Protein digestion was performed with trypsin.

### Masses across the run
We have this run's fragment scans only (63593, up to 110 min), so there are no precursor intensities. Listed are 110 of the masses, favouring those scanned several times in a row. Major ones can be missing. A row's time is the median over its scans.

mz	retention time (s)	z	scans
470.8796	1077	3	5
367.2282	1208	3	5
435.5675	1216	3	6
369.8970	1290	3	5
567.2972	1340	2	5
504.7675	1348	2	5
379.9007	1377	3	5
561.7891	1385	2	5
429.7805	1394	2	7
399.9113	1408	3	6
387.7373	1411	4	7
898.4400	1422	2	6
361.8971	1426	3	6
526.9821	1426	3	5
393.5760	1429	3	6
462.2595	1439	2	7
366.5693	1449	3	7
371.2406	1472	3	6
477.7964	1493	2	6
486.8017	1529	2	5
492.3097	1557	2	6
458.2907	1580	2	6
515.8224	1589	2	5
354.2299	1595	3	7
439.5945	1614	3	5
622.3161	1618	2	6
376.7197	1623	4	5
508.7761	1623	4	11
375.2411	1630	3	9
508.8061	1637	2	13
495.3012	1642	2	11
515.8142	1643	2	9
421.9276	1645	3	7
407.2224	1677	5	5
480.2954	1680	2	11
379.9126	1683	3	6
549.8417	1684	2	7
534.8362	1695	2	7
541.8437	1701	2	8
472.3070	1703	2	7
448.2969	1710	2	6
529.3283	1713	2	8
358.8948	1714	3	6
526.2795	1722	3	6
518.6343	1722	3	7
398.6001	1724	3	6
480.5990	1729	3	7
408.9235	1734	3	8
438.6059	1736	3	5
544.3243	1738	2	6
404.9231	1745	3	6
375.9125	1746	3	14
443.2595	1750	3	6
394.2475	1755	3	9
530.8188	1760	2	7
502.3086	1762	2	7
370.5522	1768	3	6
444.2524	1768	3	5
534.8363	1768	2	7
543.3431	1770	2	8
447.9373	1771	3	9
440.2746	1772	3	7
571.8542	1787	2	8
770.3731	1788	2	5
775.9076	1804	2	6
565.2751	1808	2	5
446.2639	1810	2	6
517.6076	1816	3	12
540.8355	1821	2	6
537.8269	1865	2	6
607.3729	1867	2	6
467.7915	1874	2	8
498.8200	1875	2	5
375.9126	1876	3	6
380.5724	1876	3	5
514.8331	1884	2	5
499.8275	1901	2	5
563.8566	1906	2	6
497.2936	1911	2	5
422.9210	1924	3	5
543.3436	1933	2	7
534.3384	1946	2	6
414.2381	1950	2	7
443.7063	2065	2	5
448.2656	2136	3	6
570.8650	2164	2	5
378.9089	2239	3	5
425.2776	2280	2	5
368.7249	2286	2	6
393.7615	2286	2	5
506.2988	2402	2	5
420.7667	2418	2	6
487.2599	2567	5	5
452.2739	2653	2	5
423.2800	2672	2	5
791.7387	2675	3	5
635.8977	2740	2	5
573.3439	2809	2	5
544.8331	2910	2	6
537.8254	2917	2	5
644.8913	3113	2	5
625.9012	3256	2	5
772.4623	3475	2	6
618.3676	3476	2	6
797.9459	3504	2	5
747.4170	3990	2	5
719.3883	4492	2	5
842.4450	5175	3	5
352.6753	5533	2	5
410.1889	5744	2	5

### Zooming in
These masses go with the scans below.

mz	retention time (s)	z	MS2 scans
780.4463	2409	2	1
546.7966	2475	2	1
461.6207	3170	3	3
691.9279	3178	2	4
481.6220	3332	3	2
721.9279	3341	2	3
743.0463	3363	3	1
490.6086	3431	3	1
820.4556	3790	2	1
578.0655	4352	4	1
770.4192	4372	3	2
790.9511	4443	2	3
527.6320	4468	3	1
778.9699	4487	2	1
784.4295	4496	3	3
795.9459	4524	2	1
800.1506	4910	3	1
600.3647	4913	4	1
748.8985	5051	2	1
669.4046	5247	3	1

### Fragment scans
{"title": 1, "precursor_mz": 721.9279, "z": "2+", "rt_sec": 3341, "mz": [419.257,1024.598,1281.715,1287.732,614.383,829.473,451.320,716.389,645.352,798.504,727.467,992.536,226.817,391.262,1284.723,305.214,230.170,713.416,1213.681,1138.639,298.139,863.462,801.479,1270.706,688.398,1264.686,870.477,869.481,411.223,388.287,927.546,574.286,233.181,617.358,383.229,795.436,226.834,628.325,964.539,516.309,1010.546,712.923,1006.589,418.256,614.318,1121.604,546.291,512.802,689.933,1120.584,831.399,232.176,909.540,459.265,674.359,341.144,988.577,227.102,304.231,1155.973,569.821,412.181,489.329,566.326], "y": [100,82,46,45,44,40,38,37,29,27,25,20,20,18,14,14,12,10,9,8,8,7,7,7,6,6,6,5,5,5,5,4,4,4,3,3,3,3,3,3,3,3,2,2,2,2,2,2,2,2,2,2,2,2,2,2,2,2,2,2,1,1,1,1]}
Peak identities:
y1 +K(+304.21) 451.320
y2 +Y 614.383
y3 +L 727.467
y4 +A 798.504
y5 +E 927.546
y6 +P 1024.598
y6 2+ 512.802
b1 +(+304.21)-N 419.257
b2 +P 516.309
b3 +E 645.352
b4 +A 716.389
b5 +L 829.473
b6 +Y 992.536
y5-H2O 909.540
y6-H2O 1006.589
b3-NH3 628.325
a1 391.262
a3 617.358
a4 688.398
a5 801.479
a6 964.539
parent-H2O 2+ 712.923
parent-NH3 2+ 713.416
int. PE 227.102
int. PEA 298.139
int. PEAL 411.223
int. PEALY 574.286
whole tag 305.214
Peptide matches:
1. (+304.21)-NPEALYK(+304.21) 99%

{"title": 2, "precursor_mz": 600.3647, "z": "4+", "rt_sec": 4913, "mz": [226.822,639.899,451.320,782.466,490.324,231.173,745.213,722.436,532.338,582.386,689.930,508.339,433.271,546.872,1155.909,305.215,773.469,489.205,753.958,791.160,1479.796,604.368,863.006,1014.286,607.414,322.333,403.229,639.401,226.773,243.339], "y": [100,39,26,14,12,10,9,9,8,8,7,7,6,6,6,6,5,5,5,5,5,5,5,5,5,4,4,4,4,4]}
Peak identities:
y1 +K(+304.21) 451.320
y3 +GV 607.414
y4 +D 722.436
b3 2+ +(+304.21)-EK(+304.21)L 490.324
b4 2+ +L 546.872
b5 2+ +A 582.386
b6 2+ +D 639.899
b8 2+ +VE 753.958
b9 2+ +G 782.466
b9-H2O 2+ 773.469
whole tag 305.215
Peptide matches:
1. (+304.21)-EK(+304.21)LLADVEGLDGVK(+304.21) 99%

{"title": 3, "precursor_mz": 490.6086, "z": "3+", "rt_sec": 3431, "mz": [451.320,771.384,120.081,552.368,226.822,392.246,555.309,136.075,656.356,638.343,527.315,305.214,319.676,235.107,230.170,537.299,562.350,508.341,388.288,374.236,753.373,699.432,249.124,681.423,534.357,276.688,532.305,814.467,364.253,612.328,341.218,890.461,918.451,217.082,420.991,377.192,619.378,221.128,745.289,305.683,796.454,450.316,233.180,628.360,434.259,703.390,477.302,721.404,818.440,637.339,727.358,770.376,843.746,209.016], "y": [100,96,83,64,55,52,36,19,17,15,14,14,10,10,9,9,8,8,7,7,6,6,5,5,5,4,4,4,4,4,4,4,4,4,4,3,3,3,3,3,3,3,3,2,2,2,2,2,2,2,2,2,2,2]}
Peak identities:
y1 +K(+304.21) 451.320
y2 +T 552.368
y2 2+ 276.688
y3 +F 699.432
y4 +D 814.467
b1 +(+304.21)-S 392.246
b2 +Y 555.309
b3 +T 656.356
b4 +D 771.384
b5 +F 918.451
y2-H2O 534.357
y3-H2O 681.423
y3-H2O 2+ 341.218
y4-H2O 796.454
b2-H2O 537.299
b3-H2O 638.343
b4-H2O 753.373
a1 364.253
a2 527.315
a3 628.360
a5 890.461
int. TD 217.082
int. FT-CO 221.128
int. FT 249.124
imm F 120.081
imm Y 136.075
whole tag 305.214
Peptide matches:
1. (+304.21)-SYTDFTK(+304.21) 99%

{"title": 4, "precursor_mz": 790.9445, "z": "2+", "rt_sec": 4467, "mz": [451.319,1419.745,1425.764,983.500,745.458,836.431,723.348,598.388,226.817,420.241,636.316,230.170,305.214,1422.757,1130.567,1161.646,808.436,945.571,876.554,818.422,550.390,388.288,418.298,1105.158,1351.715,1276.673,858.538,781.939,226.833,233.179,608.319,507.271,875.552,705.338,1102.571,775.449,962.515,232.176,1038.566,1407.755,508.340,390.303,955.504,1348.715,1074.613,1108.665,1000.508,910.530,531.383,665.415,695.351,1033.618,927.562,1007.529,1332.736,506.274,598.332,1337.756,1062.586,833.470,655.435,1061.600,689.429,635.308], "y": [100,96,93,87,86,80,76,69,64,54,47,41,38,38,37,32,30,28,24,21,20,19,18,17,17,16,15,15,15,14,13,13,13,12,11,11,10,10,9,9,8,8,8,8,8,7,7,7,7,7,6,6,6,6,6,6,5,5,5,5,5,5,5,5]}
Peak identities:
y1 +K(+304.21) 451.319
y2 +F 598.388
y3 +F 745.458
y4 +I 858.538
y5 +S 945.571
y6 +E 1074.613
y7 +S 1161.646
b1 +(+304.21)-D 420.241
b2 +S 507.271
b3 +E 636.316
b4 +S 723.348
b5 +I 836.431
b6 +F 983.500
b7 +F 1130.567
y5-H2O 927.562
b4-H2O 705.338
b5-H2O 818.422
a3 608.319
a4 695.351
a5 808.436
a6 955.504
a7 1102.571
parent-H2O 2+ 781.939
whole tag 305.214
Peptide matches:
1. (+304.21)-DSESIFFK(+304.21) 99%

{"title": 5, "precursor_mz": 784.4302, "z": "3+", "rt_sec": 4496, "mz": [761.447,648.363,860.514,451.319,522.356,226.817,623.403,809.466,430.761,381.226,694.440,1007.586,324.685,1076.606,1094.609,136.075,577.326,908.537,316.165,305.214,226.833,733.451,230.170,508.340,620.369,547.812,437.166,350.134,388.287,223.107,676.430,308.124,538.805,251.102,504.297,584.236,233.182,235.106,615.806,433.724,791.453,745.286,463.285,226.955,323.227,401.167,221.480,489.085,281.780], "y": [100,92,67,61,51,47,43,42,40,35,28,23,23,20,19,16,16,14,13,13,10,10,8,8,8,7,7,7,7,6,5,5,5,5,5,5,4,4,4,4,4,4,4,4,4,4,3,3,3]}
Peak identities:
y1 +K(+304.21) 451.319
y2 +A 522.356
y3 +T 623.403
y4 +A 694.440
y5 +N(+0.98) 809.466
y6 +V 908.537
b2 +(+304.21)-GT 463.285
b3 +N 577.326
b4 +A 648.363
b5 +I 761.447
b6 +V 860.514
b7 +F 1007.586
b8 +S 1094.609
y4-H2O 676.430
y5-H2O 791.453
b8-H2O 1076.606
a4 620.369
a5 733.451
int. SY-CO 223.107
int. FS 235.106
int. SY 251.102
int. SYG 308.124
int. YGE 350.134
int. GEVN(+0.98) 401.167
int. SYGE 437.166
imm Y 136.075
whole tag 305.214
Peptide matches:
1. (+304.21)-GTNAIVFSYGEVN(+0.98)ATAK(+304.21) 98%

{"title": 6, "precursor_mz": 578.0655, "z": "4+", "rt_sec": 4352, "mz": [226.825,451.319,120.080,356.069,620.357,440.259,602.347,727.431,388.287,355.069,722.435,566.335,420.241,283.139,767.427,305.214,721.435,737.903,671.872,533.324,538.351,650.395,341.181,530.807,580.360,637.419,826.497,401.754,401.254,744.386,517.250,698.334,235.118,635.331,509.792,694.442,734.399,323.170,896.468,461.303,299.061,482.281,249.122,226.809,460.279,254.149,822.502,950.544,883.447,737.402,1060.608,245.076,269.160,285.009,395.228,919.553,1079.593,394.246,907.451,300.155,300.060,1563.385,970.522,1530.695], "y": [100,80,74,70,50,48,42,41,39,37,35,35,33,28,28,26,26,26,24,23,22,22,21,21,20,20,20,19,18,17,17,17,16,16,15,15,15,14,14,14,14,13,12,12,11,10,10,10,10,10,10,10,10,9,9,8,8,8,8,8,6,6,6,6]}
Peak identities:
y1 +K(+304.21) 451.319
y2 +Q(+0.98) 580.360
y3 +F 727.431
y4 +V 826.497
y5 2+ +H 482.281
y6 +P 1060.608
y6 2+ 530.807
y9 2+ +PNA 671.872
b1 +(+304.21)-D 420.241
b2 +I 533.324
b3 +S 620.357
b4 +F 767.427
b5 +E 896.468
b3-H2O 602.347
int. APN 283.139
int. PNAPH 517.250
imm F 120.080
whole tag 305.214
Peptide matches:
1. (+304.21)-DISFEAPNAPHVFQ(+0.98)K(+304.21) 99%

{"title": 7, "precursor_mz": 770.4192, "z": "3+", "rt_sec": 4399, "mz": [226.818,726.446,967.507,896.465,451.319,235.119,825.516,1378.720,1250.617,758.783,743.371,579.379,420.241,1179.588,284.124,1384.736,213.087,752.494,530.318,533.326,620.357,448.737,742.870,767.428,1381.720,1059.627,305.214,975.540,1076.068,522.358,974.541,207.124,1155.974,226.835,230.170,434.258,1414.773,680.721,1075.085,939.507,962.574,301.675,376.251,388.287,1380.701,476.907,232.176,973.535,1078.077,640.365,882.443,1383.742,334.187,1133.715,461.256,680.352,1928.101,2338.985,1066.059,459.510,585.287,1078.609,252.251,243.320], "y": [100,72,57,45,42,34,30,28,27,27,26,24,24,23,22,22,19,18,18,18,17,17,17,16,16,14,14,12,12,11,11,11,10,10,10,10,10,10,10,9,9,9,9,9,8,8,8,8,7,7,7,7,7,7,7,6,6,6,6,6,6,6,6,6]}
The same neutral mass as scan 6, at another charge. A modification may sit on another residue here, which would move the fragments between the two sites. Shared peaks include that scan's b1, b2, b3, b4, b5 and y1.
Peak identities:
y1 +K(+304.21) 451.319
y2 +Q 579.379
y3 +F 726.446
y4 +V 825.516
y5 +H 962.574
y6 +P 1059.627
y6 2+ 530.318
b1 +(+304.21)-D 420.241
b2 +I 533.326
b3 +S 620.357
b4 +F 767.428
b5 +E 896.465
b6 +A 967.507
b8 +PN(+0.98) 1179.588
b9 +A 1250.617
b11 2+ +PH 742.870
a6 939.507
int. PH-CO 207.124
int. PN(+0.98) 213.087
int. PH 235.119
int. APN(+0.98) 284.124
int. PHV 334.187
whole tag 305.214
b11 2+ iso1 743.371
Peptide matches:
1. (+304.21)-DISFEAPN(+0.98)APHVFQK(+304.21) 98%

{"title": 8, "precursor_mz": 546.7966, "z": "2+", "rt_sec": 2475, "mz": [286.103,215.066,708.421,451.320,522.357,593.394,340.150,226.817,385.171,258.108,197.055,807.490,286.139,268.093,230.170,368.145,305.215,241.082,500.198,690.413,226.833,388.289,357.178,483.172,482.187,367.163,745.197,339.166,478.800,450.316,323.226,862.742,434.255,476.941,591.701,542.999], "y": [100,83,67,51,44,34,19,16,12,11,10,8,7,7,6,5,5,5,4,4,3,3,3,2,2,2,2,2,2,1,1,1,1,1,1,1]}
Peak identities: none made
Peptide matches: unidentified

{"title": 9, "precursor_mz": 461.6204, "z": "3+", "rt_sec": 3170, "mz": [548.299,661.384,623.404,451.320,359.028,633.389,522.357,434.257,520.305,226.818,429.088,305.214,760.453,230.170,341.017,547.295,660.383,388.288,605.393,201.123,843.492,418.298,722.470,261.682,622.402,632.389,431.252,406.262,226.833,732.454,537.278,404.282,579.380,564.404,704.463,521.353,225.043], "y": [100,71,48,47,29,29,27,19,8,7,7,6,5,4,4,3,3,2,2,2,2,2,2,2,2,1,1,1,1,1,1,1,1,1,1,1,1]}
Peak identities:
y1 +K(+304.21) 451.320
y2 +A 522.357
y2 2+ 261.682
y3 +T 623.404
y4 +V 722.470
b1 +(+304.21)-E 434.257
b2 +N 548.299
b3 +L 661.384
b4 +V 760.453
y3-H2O 605.393
y4-H2O 704.463
b5-H2O 843.492
a1 406.262
a2 520.305
a3 633.389
a4 732.454
int. VT 201.123
whole tag 305.214
Peptide matches:
1. (+304.21)-ENLVTAK(+304.21) 99%

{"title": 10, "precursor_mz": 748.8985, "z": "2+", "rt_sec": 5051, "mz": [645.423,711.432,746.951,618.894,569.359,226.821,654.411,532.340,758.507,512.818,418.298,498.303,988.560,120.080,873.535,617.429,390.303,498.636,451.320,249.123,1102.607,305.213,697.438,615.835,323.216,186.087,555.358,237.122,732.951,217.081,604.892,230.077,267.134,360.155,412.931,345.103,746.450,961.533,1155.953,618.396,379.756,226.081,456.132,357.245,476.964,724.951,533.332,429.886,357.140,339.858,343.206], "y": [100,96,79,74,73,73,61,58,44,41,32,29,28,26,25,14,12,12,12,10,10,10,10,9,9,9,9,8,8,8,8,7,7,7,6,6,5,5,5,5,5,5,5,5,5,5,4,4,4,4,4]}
Peak identities:
y2 +FT 267.134
b1 +(+304.21)-I 418.298
b2 +N 532.340
b3 +L 645.423
b4 +L 758.507
b5 +D 873.535
b6 +D 988.560
b7 +N 1102.607
y2-H2O 249.123
a1 390.303
a3 617.429
int. DDN 345.103
imm F 120.080
whole tag 305.213
Peptide matches:
1. (+304.21)-INLLDDNQFT 99%

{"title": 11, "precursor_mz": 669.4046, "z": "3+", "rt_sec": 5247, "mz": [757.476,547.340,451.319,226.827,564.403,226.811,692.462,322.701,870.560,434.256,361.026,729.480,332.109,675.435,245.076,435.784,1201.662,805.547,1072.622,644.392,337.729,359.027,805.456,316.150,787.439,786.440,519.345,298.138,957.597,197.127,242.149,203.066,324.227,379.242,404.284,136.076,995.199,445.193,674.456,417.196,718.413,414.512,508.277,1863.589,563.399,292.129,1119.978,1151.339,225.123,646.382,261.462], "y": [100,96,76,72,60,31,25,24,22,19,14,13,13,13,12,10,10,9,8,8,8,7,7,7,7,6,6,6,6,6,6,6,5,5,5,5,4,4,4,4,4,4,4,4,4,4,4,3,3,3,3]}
Peak identities:
y1 +K(+304.21) 451.319
y2 +L 564.403
y3 +Q 692.462
y4 +L 805.547
b1 +(+304.21)-E 434.256
b2 +I 547.340
b3 +P 644.392
b4 +I 757.476
b5 +L 870.560
b6 +S 957.597
b7 +D 1072.622
b8 +E 1201.662
y3-NH3 675.435
a2 519.345
a4 729.480
int. SD 203.066
int. LQ 242.149
int. DE 245.076
int. LSD-H2O 298.138
int. LSD 316.150
int. IPI 324.227
int. SDE 332.109
int. LSDE 445.193
Peptide matches:
1. (+304.21)-EIPILSDELQLK(+304.21) 99%

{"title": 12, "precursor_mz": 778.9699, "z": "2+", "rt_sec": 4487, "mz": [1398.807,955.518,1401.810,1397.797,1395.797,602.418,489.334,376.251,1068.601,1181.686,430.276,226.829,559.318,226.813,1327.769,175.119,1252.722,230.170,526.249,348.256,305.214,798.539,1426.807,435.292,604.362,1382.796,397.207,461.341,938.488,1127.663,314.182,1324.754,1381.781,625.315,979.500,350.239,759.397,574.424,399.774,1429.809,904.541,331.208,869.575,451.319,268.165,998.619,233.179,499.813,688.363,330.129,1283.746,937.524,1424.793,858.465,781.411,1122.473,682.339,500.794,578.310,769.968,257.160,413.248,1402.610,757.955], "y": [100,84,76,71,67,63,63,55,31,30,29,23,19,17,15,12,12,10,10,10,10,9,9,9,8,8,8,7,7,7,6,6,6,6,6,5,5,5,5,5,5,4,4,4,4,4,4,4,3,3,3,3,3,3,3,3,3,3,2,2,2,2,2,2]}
Peak identities:
y1 +R 175.119
y3 +GV 331.208
y4 +V 430.276
y5 +E 559.318
y6 +E 688.363
y7 +A 759.397
y8 +V 858.465
y9 +P 955.518
y10 +I 1068.601
y11 +I 1181.686
b1 +(+304.21)-A 376.251
b2 +I 489.334
b3 +I 602.418
b5 +PV 798.539
b6 +A 869.575
b7 +E 998.619
b8 +E 1127.663
b10 +VG 1283.746
y2-NH3 257.160
y3-NH3 314.182
y4-NH3 413.248
y9-NH3 938.488
a1 348.256
a2 461.341
a3 574.424
parent-H2O 2+ 769.968
int. PVA 268.165
int. AEE 330.129
int. PVAE 397.207
int. PVAEE 526.249
int. PVAEEV 625.315
whole tag 305.214
Peptide matches:
1. (+304.21)-AIIPVAEEVGVR 99%

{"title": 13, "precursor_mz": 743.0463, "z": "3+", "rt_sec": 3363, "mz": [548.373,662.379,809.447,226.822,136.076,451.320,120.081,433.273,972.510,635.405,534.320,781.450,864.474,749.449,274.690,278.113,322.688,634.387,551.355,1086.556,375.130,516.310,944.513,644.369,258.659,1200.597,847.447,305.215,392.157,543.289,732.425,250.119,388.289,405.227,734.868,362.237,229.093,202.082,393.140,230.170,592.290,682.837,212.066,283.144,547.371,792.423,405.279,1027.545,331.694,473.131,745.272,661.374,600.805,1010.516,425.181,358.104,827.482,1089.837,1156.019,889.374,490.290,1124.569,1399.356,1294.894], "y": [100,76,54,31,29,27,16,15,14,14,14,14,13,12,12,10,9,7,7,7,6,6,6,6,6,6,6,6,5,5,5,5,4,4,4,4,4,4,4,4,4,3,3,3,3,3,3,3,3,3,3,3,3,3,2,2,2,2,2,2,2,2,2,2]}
Peak identities:
y1 +K(+304.21) 451.320
y2 +P 548.373
y2 2+ 274.690
y3 +S 635.405
y4 +N 749.449
y5 +D 864.474
y6 +Y 1027.545
b1 +(+304.21)-G 362.237
b2 +A 433.273
b3 +T 534.320
b4 +Q 662.379
b5 +F 809.447
b6 +Y 972.510
b7 +N 1086.556
b8 +N 1200.597
y4-NH3 732.425
y5-NH3 847.447
y6-NH3 1010.516
b3-H2O 516.310
b4-H2O 644.369
b5-NH3 792.423
a2 405.279
a4 634.387
a5 781.450
a6 944.513
int. NS 202.082
int. NN 229.093
int. YN-CO 250.119
int. YN 278.113
int. YNN 392.157
int. NYD 393.140
int. FYN 425.181
imm F 120.081
imm Y 136.076
whole tag 305.215
Peptide matches:
1. (+304.21)-GATQFYNNYDNSPK(+304.21) 99%

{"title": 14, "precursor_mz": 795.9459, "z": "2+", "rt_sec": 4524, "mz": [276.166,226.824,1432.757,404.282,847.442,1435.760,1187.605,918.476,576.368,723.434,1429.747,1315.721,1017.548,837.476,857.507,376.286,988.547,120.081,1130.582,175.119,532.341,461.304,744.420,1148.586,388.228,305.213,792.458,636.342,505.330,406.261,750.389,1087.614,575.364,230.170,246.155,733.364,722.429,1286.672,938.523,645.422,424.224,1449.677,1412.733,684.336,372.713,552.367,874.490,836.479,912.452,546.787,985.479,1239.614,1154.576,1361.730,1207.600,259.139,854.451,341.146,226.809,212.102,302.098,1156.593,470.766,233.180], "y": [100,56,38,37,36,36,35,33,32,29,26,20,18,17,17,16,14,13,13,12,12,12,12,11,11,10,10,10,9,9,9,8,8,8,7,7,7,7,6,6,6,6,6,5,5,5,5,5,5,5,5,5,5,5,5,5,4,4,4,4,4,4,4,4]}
Peak identities:
y1 +R 175.119
y2 +T 276.166
y10 1130.582
y11 +G 1187.605
b1 +(+304.21)-V 404.282
b2 +G 461.304
b5 +PGE 744.420
b6 +L 857.507
b7 +M 988.547
b8 +V 1087.614
b10 +ID 1315.721
y2-NH3 259.139
a1 376.286
int. GPG 212.102
int. GPGE 341.146
whole tag 305.213
Peptide matches:
1. (+304.21)-VGPGELMVIDTR 99%

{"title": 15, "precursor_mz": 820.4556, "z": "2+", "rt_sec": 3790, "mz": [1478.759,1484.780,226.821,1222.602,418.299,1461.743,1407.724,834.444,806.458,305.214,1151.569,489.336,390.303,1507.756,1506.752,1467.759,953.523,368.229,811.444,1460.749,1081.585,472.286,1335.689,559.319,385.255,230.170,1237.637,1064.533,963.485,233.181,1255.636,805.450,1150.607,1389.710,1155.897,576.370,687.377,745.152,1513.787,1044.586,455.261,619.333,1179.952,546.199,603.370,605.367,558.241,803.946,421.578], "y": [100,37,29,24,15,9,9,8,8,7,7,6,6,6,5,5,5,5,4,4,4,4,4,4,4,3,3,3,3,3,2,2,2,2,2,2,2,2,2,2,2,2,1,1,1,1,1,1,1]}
Peak identities:
y3 +PLR 385.255
y4 +S 472.286
y5 +S 559.319
y6 +Q 687.377
y7 +F 834.444
y8 +E 963.485
y9 +T 1064.533
y10 +S 1151.569
y11 +A 1222.602
b1 +(+304.21)-I 418.299
b2 +A 489.336
b3 +S 576.370
b5 +TE 806.458
b6 +F 953.523
b7 +Q 1081.585
b9 +SS 1255.636
y3-NH3 368.229
y4-NH3 455.261
b8-H2O 1150.607
b9-H2O 1237.637
b10-NH3 1335.689
a1 390.303
parent-H2O 2+ 811.444
whole tag 305.214
Peptide matches:
1. (+304.21)-IASTEFQSSPLR 99%

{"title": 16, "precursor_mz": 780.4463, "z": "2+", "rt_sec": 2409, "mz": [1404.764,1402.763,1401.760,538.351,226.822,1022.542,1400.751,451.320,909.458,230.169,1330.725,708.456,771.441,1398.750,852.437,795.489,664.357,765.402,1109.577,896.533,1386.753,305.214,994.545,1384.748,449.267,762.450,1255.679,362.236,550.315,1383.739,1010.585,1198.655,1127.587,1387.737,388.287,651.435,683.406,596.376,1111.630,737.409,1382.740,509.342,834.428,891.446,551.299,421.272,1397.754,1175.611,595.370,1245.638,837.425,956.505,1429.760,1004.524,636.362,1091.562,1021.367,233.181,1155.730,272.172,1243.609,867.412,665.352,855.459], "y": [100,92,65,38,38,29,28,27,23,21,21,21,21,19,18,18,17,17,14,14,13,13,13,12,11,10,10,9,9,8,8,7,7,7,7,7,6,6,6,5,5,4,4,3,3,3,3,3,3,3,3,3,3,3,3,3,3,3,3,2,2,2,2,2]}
Peak identities:
y1 +K(+304.21) 451.320
y2 +S 538.351
y3 +I 651.435
y4 +G 708.456
y5 +S 795.489
y6 +T 896.533
y7 +N 1010.585
y8 +T 1111.630
y9 +S 1198.655
b1 +(+304.21)-G 362.236
b2 +S 449.267
b3 +T 550.315
b4 +N 664.357
b5 +T 765.402
b6 +S 852.437
b7 +G 909.458
b8 +I 1022.542
b9 +S 1109.577
b6-H2O 834.428
b7-H2O 891.446
b8-H2O 1004.524
b9-H2O 1091.562
a2 421.272
a4 636.362
a5 737.409
a8 994.545
parent-H2O 2+ 771.441
whole tag 305.214
Peptide matches:
1. (+304.21)-GSTNTSGISK(+304.21) 99%

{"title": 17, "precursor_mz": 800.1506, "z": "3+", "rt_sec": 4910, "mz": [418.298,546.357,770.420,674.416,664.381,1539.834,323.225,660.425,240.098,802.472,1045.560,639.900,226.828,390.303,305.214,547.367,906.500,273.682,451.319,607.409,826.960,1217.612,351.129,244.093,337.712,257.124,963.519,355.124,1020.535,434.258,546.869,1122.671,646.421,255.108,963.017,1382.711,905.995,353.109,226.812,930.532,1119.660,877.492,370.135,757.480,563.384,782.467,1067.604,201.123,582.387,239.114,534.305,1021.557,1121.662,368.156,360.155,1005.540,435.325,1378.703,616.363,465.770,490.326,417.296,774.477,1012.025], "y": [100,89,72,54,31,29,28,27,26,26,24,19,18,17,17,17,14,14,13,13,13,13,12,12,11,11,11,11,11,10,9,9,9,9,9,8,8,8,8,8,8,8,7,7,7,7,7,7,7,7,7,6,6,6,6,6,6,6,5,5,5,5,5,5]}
The same neutral mass as scan 2, at another charge and at about the same time. Shared peaks include that scan's b3 2+, b4 2+, b5 2+, b6 2+, b9 2+, y1 and y3.
Peak identities:
y1 +K(+304.21) 451.319
y3 +GV 607.409
b1 +(+304.21)-E 434.258
b3 2+ +K(+304.21)L 490.326
b4 2+ +L 546.869
b5 2+ +A 582.387
b6 2+ +D 639.900
b9 2+ +VEG 782.467
whole tag 305.214
Peptide matches:
1. (+304.21)-EK(+304.21)LLADVEGLDGVK(+304.21) 90%

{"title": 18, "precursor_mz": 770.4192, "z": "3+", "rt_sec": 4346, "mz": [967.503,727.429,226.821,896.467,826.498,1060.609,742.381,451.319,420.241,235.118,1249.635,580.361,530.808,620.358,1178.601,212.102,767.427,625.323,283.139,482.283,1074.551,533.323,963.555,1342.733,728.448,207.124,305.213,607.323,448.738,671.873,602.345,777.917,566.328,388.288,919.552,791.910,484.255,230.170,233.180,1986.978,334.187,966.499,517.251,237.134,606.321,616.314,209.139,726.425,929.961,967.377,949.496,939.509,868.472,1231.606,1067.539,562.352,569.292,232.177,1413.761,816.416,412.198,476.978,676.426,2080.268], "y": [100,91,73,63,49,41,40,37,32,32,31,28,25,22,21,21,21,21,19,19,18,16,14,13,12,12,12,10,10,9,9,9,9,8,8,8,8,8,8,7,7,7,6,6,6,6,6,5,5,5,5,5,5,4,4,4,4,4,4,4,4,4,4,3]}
The same precursor as scan 7. A modification may sit on another residue here, which would move the fragments between the two sites. The peaks in common include scan 7's b1, b2, b3, b4, b5, b6 and y1.
Peak identities:
y1 +K(+304.21) 451.319
y2 +Q(+0.98) 580.361
y3 +F 727.429
y4 +V 826.498
y5 +H 963.555
y5 2+ 482.283
y6 +P 1060.609
y6 2+ 530.808
y7 2+ +A 566.328
y9 +PN 1342.733
y9 2+ 671.873
b1 +(+304.21)-D 420.241
b2 +I 533.323
b3 +S 620.358
b4 +F 767.427
b5 +E 896.467
b6 +A 967.503
b8 +PN 1178.601
b9 +A 1249.635
b11 2+ +PH 742.381
b12 2+ +V 791.910
b14 2+ +FQ(+0.98) 929.961
y2-H2O 562.352
b3-H2O 602.345
b6-H2O 949.496
a5 868.472
a6 939.509
int. PH-CO 207.124
int. HV-CO 209.139
int. PN 212.102
int. PH 235.118
int. HV 237.134
int. APN 283.139
int. PHV 334.187
int. PNAPH 517.251
whole tag 305.213
Peptide matches:
1. (+304.21)-DISFEAPNAPHVFQ(+0.98)K(+304.21) 99%

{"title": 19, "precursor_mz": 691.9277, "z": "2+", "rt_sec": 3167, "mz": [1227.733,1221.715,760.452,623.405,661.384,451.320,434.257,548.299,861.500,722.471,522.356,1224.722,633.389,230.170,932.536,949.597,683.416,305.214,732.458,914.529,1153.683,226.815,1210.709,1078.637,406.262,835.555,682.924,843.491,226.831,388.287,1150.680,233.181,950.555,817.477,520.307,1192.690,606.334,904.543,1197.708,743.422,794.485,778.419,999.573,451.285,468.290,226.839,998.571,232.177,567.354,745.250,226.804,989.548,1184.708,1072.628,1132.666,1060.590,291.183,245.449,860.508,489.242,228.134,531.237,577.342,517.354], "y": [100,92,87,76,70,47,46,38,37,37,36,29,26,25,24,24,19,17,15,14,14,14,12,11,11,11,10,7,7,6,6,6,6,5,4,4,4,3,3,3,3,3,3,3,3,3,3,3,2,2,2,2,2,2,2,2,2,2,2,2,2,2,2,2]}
The same neutral mass as scan 9, in a different charge state and at about the same time. Shared peaks include that scan's b1, b2, b3, b4, y1, y2, y3 and y4.
Peak identities:
y1 +K(+304.21) 451.320
y2 +A 522.356
y3 +T 623.405
y4 +V 722.471
y5 +L 835.555
y6 +N 949.597
b1 +(+304.21)-E 434.257
b2 +N 548.299
b3 +L 661.384
b4 +V 760.452
b5 +T 861.500
b6 +A 932.536
b4-NH3 743.422
b5-H2O 843.491
b6-H2O 914.529
a1 406.262
a2 520.307
a3 633.389
a4 732.458
a6 904.543
parent-H2O 2+ 682.924
parent-NH3 2+ 683.416
int. NL 228.134
whole tag 305.214
Peptide matches:
1. (+304.21)-ENLVTAK(+304.21) 99%

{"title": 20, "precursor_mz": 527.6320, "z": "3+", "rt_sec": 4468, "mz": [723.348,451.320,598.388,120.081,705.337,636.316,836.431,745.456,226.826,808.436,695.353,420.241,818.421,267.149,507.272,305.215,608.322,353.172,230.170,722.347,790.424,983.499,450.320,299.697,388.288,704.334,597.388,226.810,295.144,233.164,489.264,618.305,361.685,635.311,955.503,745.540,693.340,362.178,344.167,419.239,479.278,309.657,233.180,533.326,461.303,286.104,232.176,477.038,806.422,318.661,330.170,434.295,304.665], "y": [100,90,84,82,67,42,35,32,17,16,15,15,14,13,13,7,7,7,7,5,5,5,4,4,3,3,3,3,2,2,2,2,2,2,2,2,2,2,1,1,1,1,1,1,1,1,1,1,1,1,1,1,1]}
The same neutral mass as scan 4, in a different charge state and at about the same time. The peaks in common include scan 4's b2, b3, b4, b5, b6, y1, y2 and y3.
Peak identities:
y1 +K(+304.21) 451.320
y2 +F 598.388
y2 2+ 299.697
y3 +F 745.456
b1 +(+304.21)-D 420.241
b2 +S 507.272
b3 +E 636.316
b4 +S 723.348
b5 +I 836.431
b6 +F 983.499
y1-NH3 434.295
b2-H2O 489.264
b3-H2O 618.305
b4-H2O 705.337
b5-H2O 818.421
a2 479.278
a3 608.322
a4 695.353
a5 808.436
a6 955.503
int. FF-CO 267.149
int. FF 295.144
imm F 120.081
whole tag 305.215
Peptide matches:
1. (+304.21)-DSESIFFK(+304.21) 99%

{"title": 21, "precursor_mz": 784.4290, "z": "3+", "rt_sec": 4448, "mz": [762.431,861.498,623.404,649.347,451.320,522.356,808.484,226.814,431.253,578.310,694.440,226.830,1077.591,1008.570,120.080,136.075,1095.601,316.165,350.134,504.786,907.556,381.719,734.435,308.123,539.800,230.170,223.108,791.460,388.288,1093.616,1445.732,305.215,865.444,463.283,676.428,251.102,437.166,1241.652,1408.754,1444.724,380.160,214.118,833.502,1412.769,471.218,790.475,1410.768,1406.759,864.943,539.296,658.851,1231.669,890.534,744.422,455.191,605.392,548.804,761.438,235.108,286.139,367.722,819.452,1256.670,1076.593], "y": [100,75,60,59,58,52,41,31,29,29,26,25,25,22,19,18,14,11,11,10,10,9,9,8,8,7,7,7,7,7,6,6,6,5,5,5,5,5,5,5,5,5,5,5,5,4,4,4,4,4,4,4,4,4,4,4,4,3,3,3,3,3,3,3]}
Same precursor as scan 5. A modification may sit on another residue here, which would move the fragments between the two sites. Recurring here: scan 5's b2, y1, y2, y3 and y4.
Peak identities:
y1 +K(+304.21) 451.320
y2 +A 522.356
y3 +T 623.404
y4 +A 694.440
y5 +N 808.484
y6 +V 907.556
y8 +GE 1093.616
y9 +Y 1256.670
b2 +(+304.21)-GT 463.283
b3 +N(+0.98) 578.310
b4 +A 649.347
b5 +I 762.431
b6 +V 861.498
b7 +F 1008.570
b8 +S 1095.601
b11 +YGE 1444.724
y3-H2O 605.392
y4-H2O 676.428
y5-H2O 790.475
y5-NH3 791.460
y8-NH3 1076.593
b5-H2O 744.422
b8-H2O 1077.591
a5 734.435
a6 833.502
int. VN 214.118
int. SY-CO 223.108
int. FS 235.108
int. SY 251.102
int. GEV 286.139
int. SYG 308.123
int. YGE 350.134
int. SYGE 437.166
int. FSYG 455.191
imm F 120.080
imm Y 136.075
whole tag 305.215
b11 iso1 1445.732
Peptide matches:
1. (+304.21)-GTN(+0.98)AIVFSYGEVNATAK(+304.21) 99%

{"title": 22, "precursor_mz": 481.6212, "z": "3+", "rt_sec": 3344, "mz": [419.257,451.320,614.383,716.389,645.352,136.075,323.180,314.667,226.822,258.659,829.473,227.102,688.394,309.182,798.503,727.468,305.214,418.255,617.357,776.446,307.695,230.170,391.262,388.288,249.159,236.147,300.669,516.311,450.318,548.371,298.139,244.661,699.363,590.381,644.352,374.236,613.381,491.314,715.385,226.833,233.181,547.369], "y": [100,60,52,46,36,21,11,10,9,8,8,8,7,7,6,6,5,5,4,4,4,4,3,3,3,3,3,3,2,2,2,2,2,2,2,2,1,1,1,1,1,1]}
The same neutral mass as scan 1, at another charge and at about the same time. The peaks in common include scan 1's b2, b3, b4, b5, y1, y2, y3 and y4.
Peak identities:
y1 +K(+304.21) 451.320
y2 +Y 614.383
y2 2+ 307.695
y3 +L 727.468
y4 +A 798.503
b1 +(+304.21)-N 419.257
b2 +P 516.311
b3 +E 645.352
b4 +A 716.389
b5 +L 829.473
b4-NH3 699.363
a1 391.262
a3 617.357
a4 688.394
int. PE 227.102
int. PEA 298.139
imm Y 136.075
whole tag 305.214
Peptide matches:
1. (+304.21)-NPEALYK(+304.21) 99%

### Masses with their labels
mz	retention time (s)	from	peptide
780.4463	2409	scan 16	(+304.21)-GSTNTSGISK(+304.21)
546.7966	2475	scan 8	unassigned
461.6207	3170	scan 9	(+304.21)-ENLVTAK(+304.21)
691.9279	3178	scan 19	(+304.21)-ENLVTAK(+304.21)
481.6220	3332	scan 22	(+304.21)-NPEALYK(+304.21)
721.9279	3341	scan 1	(+304.21)-NPEALYK(+304.21)
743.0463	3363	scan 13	(+304.21)-GATQFYNNYDNSPK(+304.21)
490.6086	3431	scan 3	(+304.21)-SYTDFTK(+304.21)
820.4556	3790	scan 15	(+304.21)-IASTEFQSSPLR
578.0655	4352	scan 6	(+304.21)-DISFEAPNAPHVFQ(+0.98)K(+304.21)
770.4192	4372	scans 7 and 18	(+304.21)-DISFEAPNAPHVFQ(+0.98)K(+304.21)
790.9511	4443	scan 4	(+304.21)-DSESIFFK(+304.21)
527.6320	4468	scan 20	(+304.21)-DSESIFFK(+304.21)
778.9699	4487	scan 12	(+304.21)-AIIPVAEEVGVR
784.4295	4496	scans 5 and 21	(+304.21)-GTN(+0.98)AIVFSYGEVNATAK(+304.21)
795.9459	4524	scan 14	(+304.21)-VGPGELMVIDTR
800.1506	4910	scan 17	(+304.21)-EK(+304.21)LLADVEGLDGVK(+304.21)
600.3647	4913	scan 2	(+304.21)-EK(+304.21)LLADVEGLDGVK(+304.21)
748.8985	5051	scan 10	(+304.21)-INLLDDNQFT
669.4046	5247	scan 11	(+304.21)-EIPILSDELQLK(+304.21)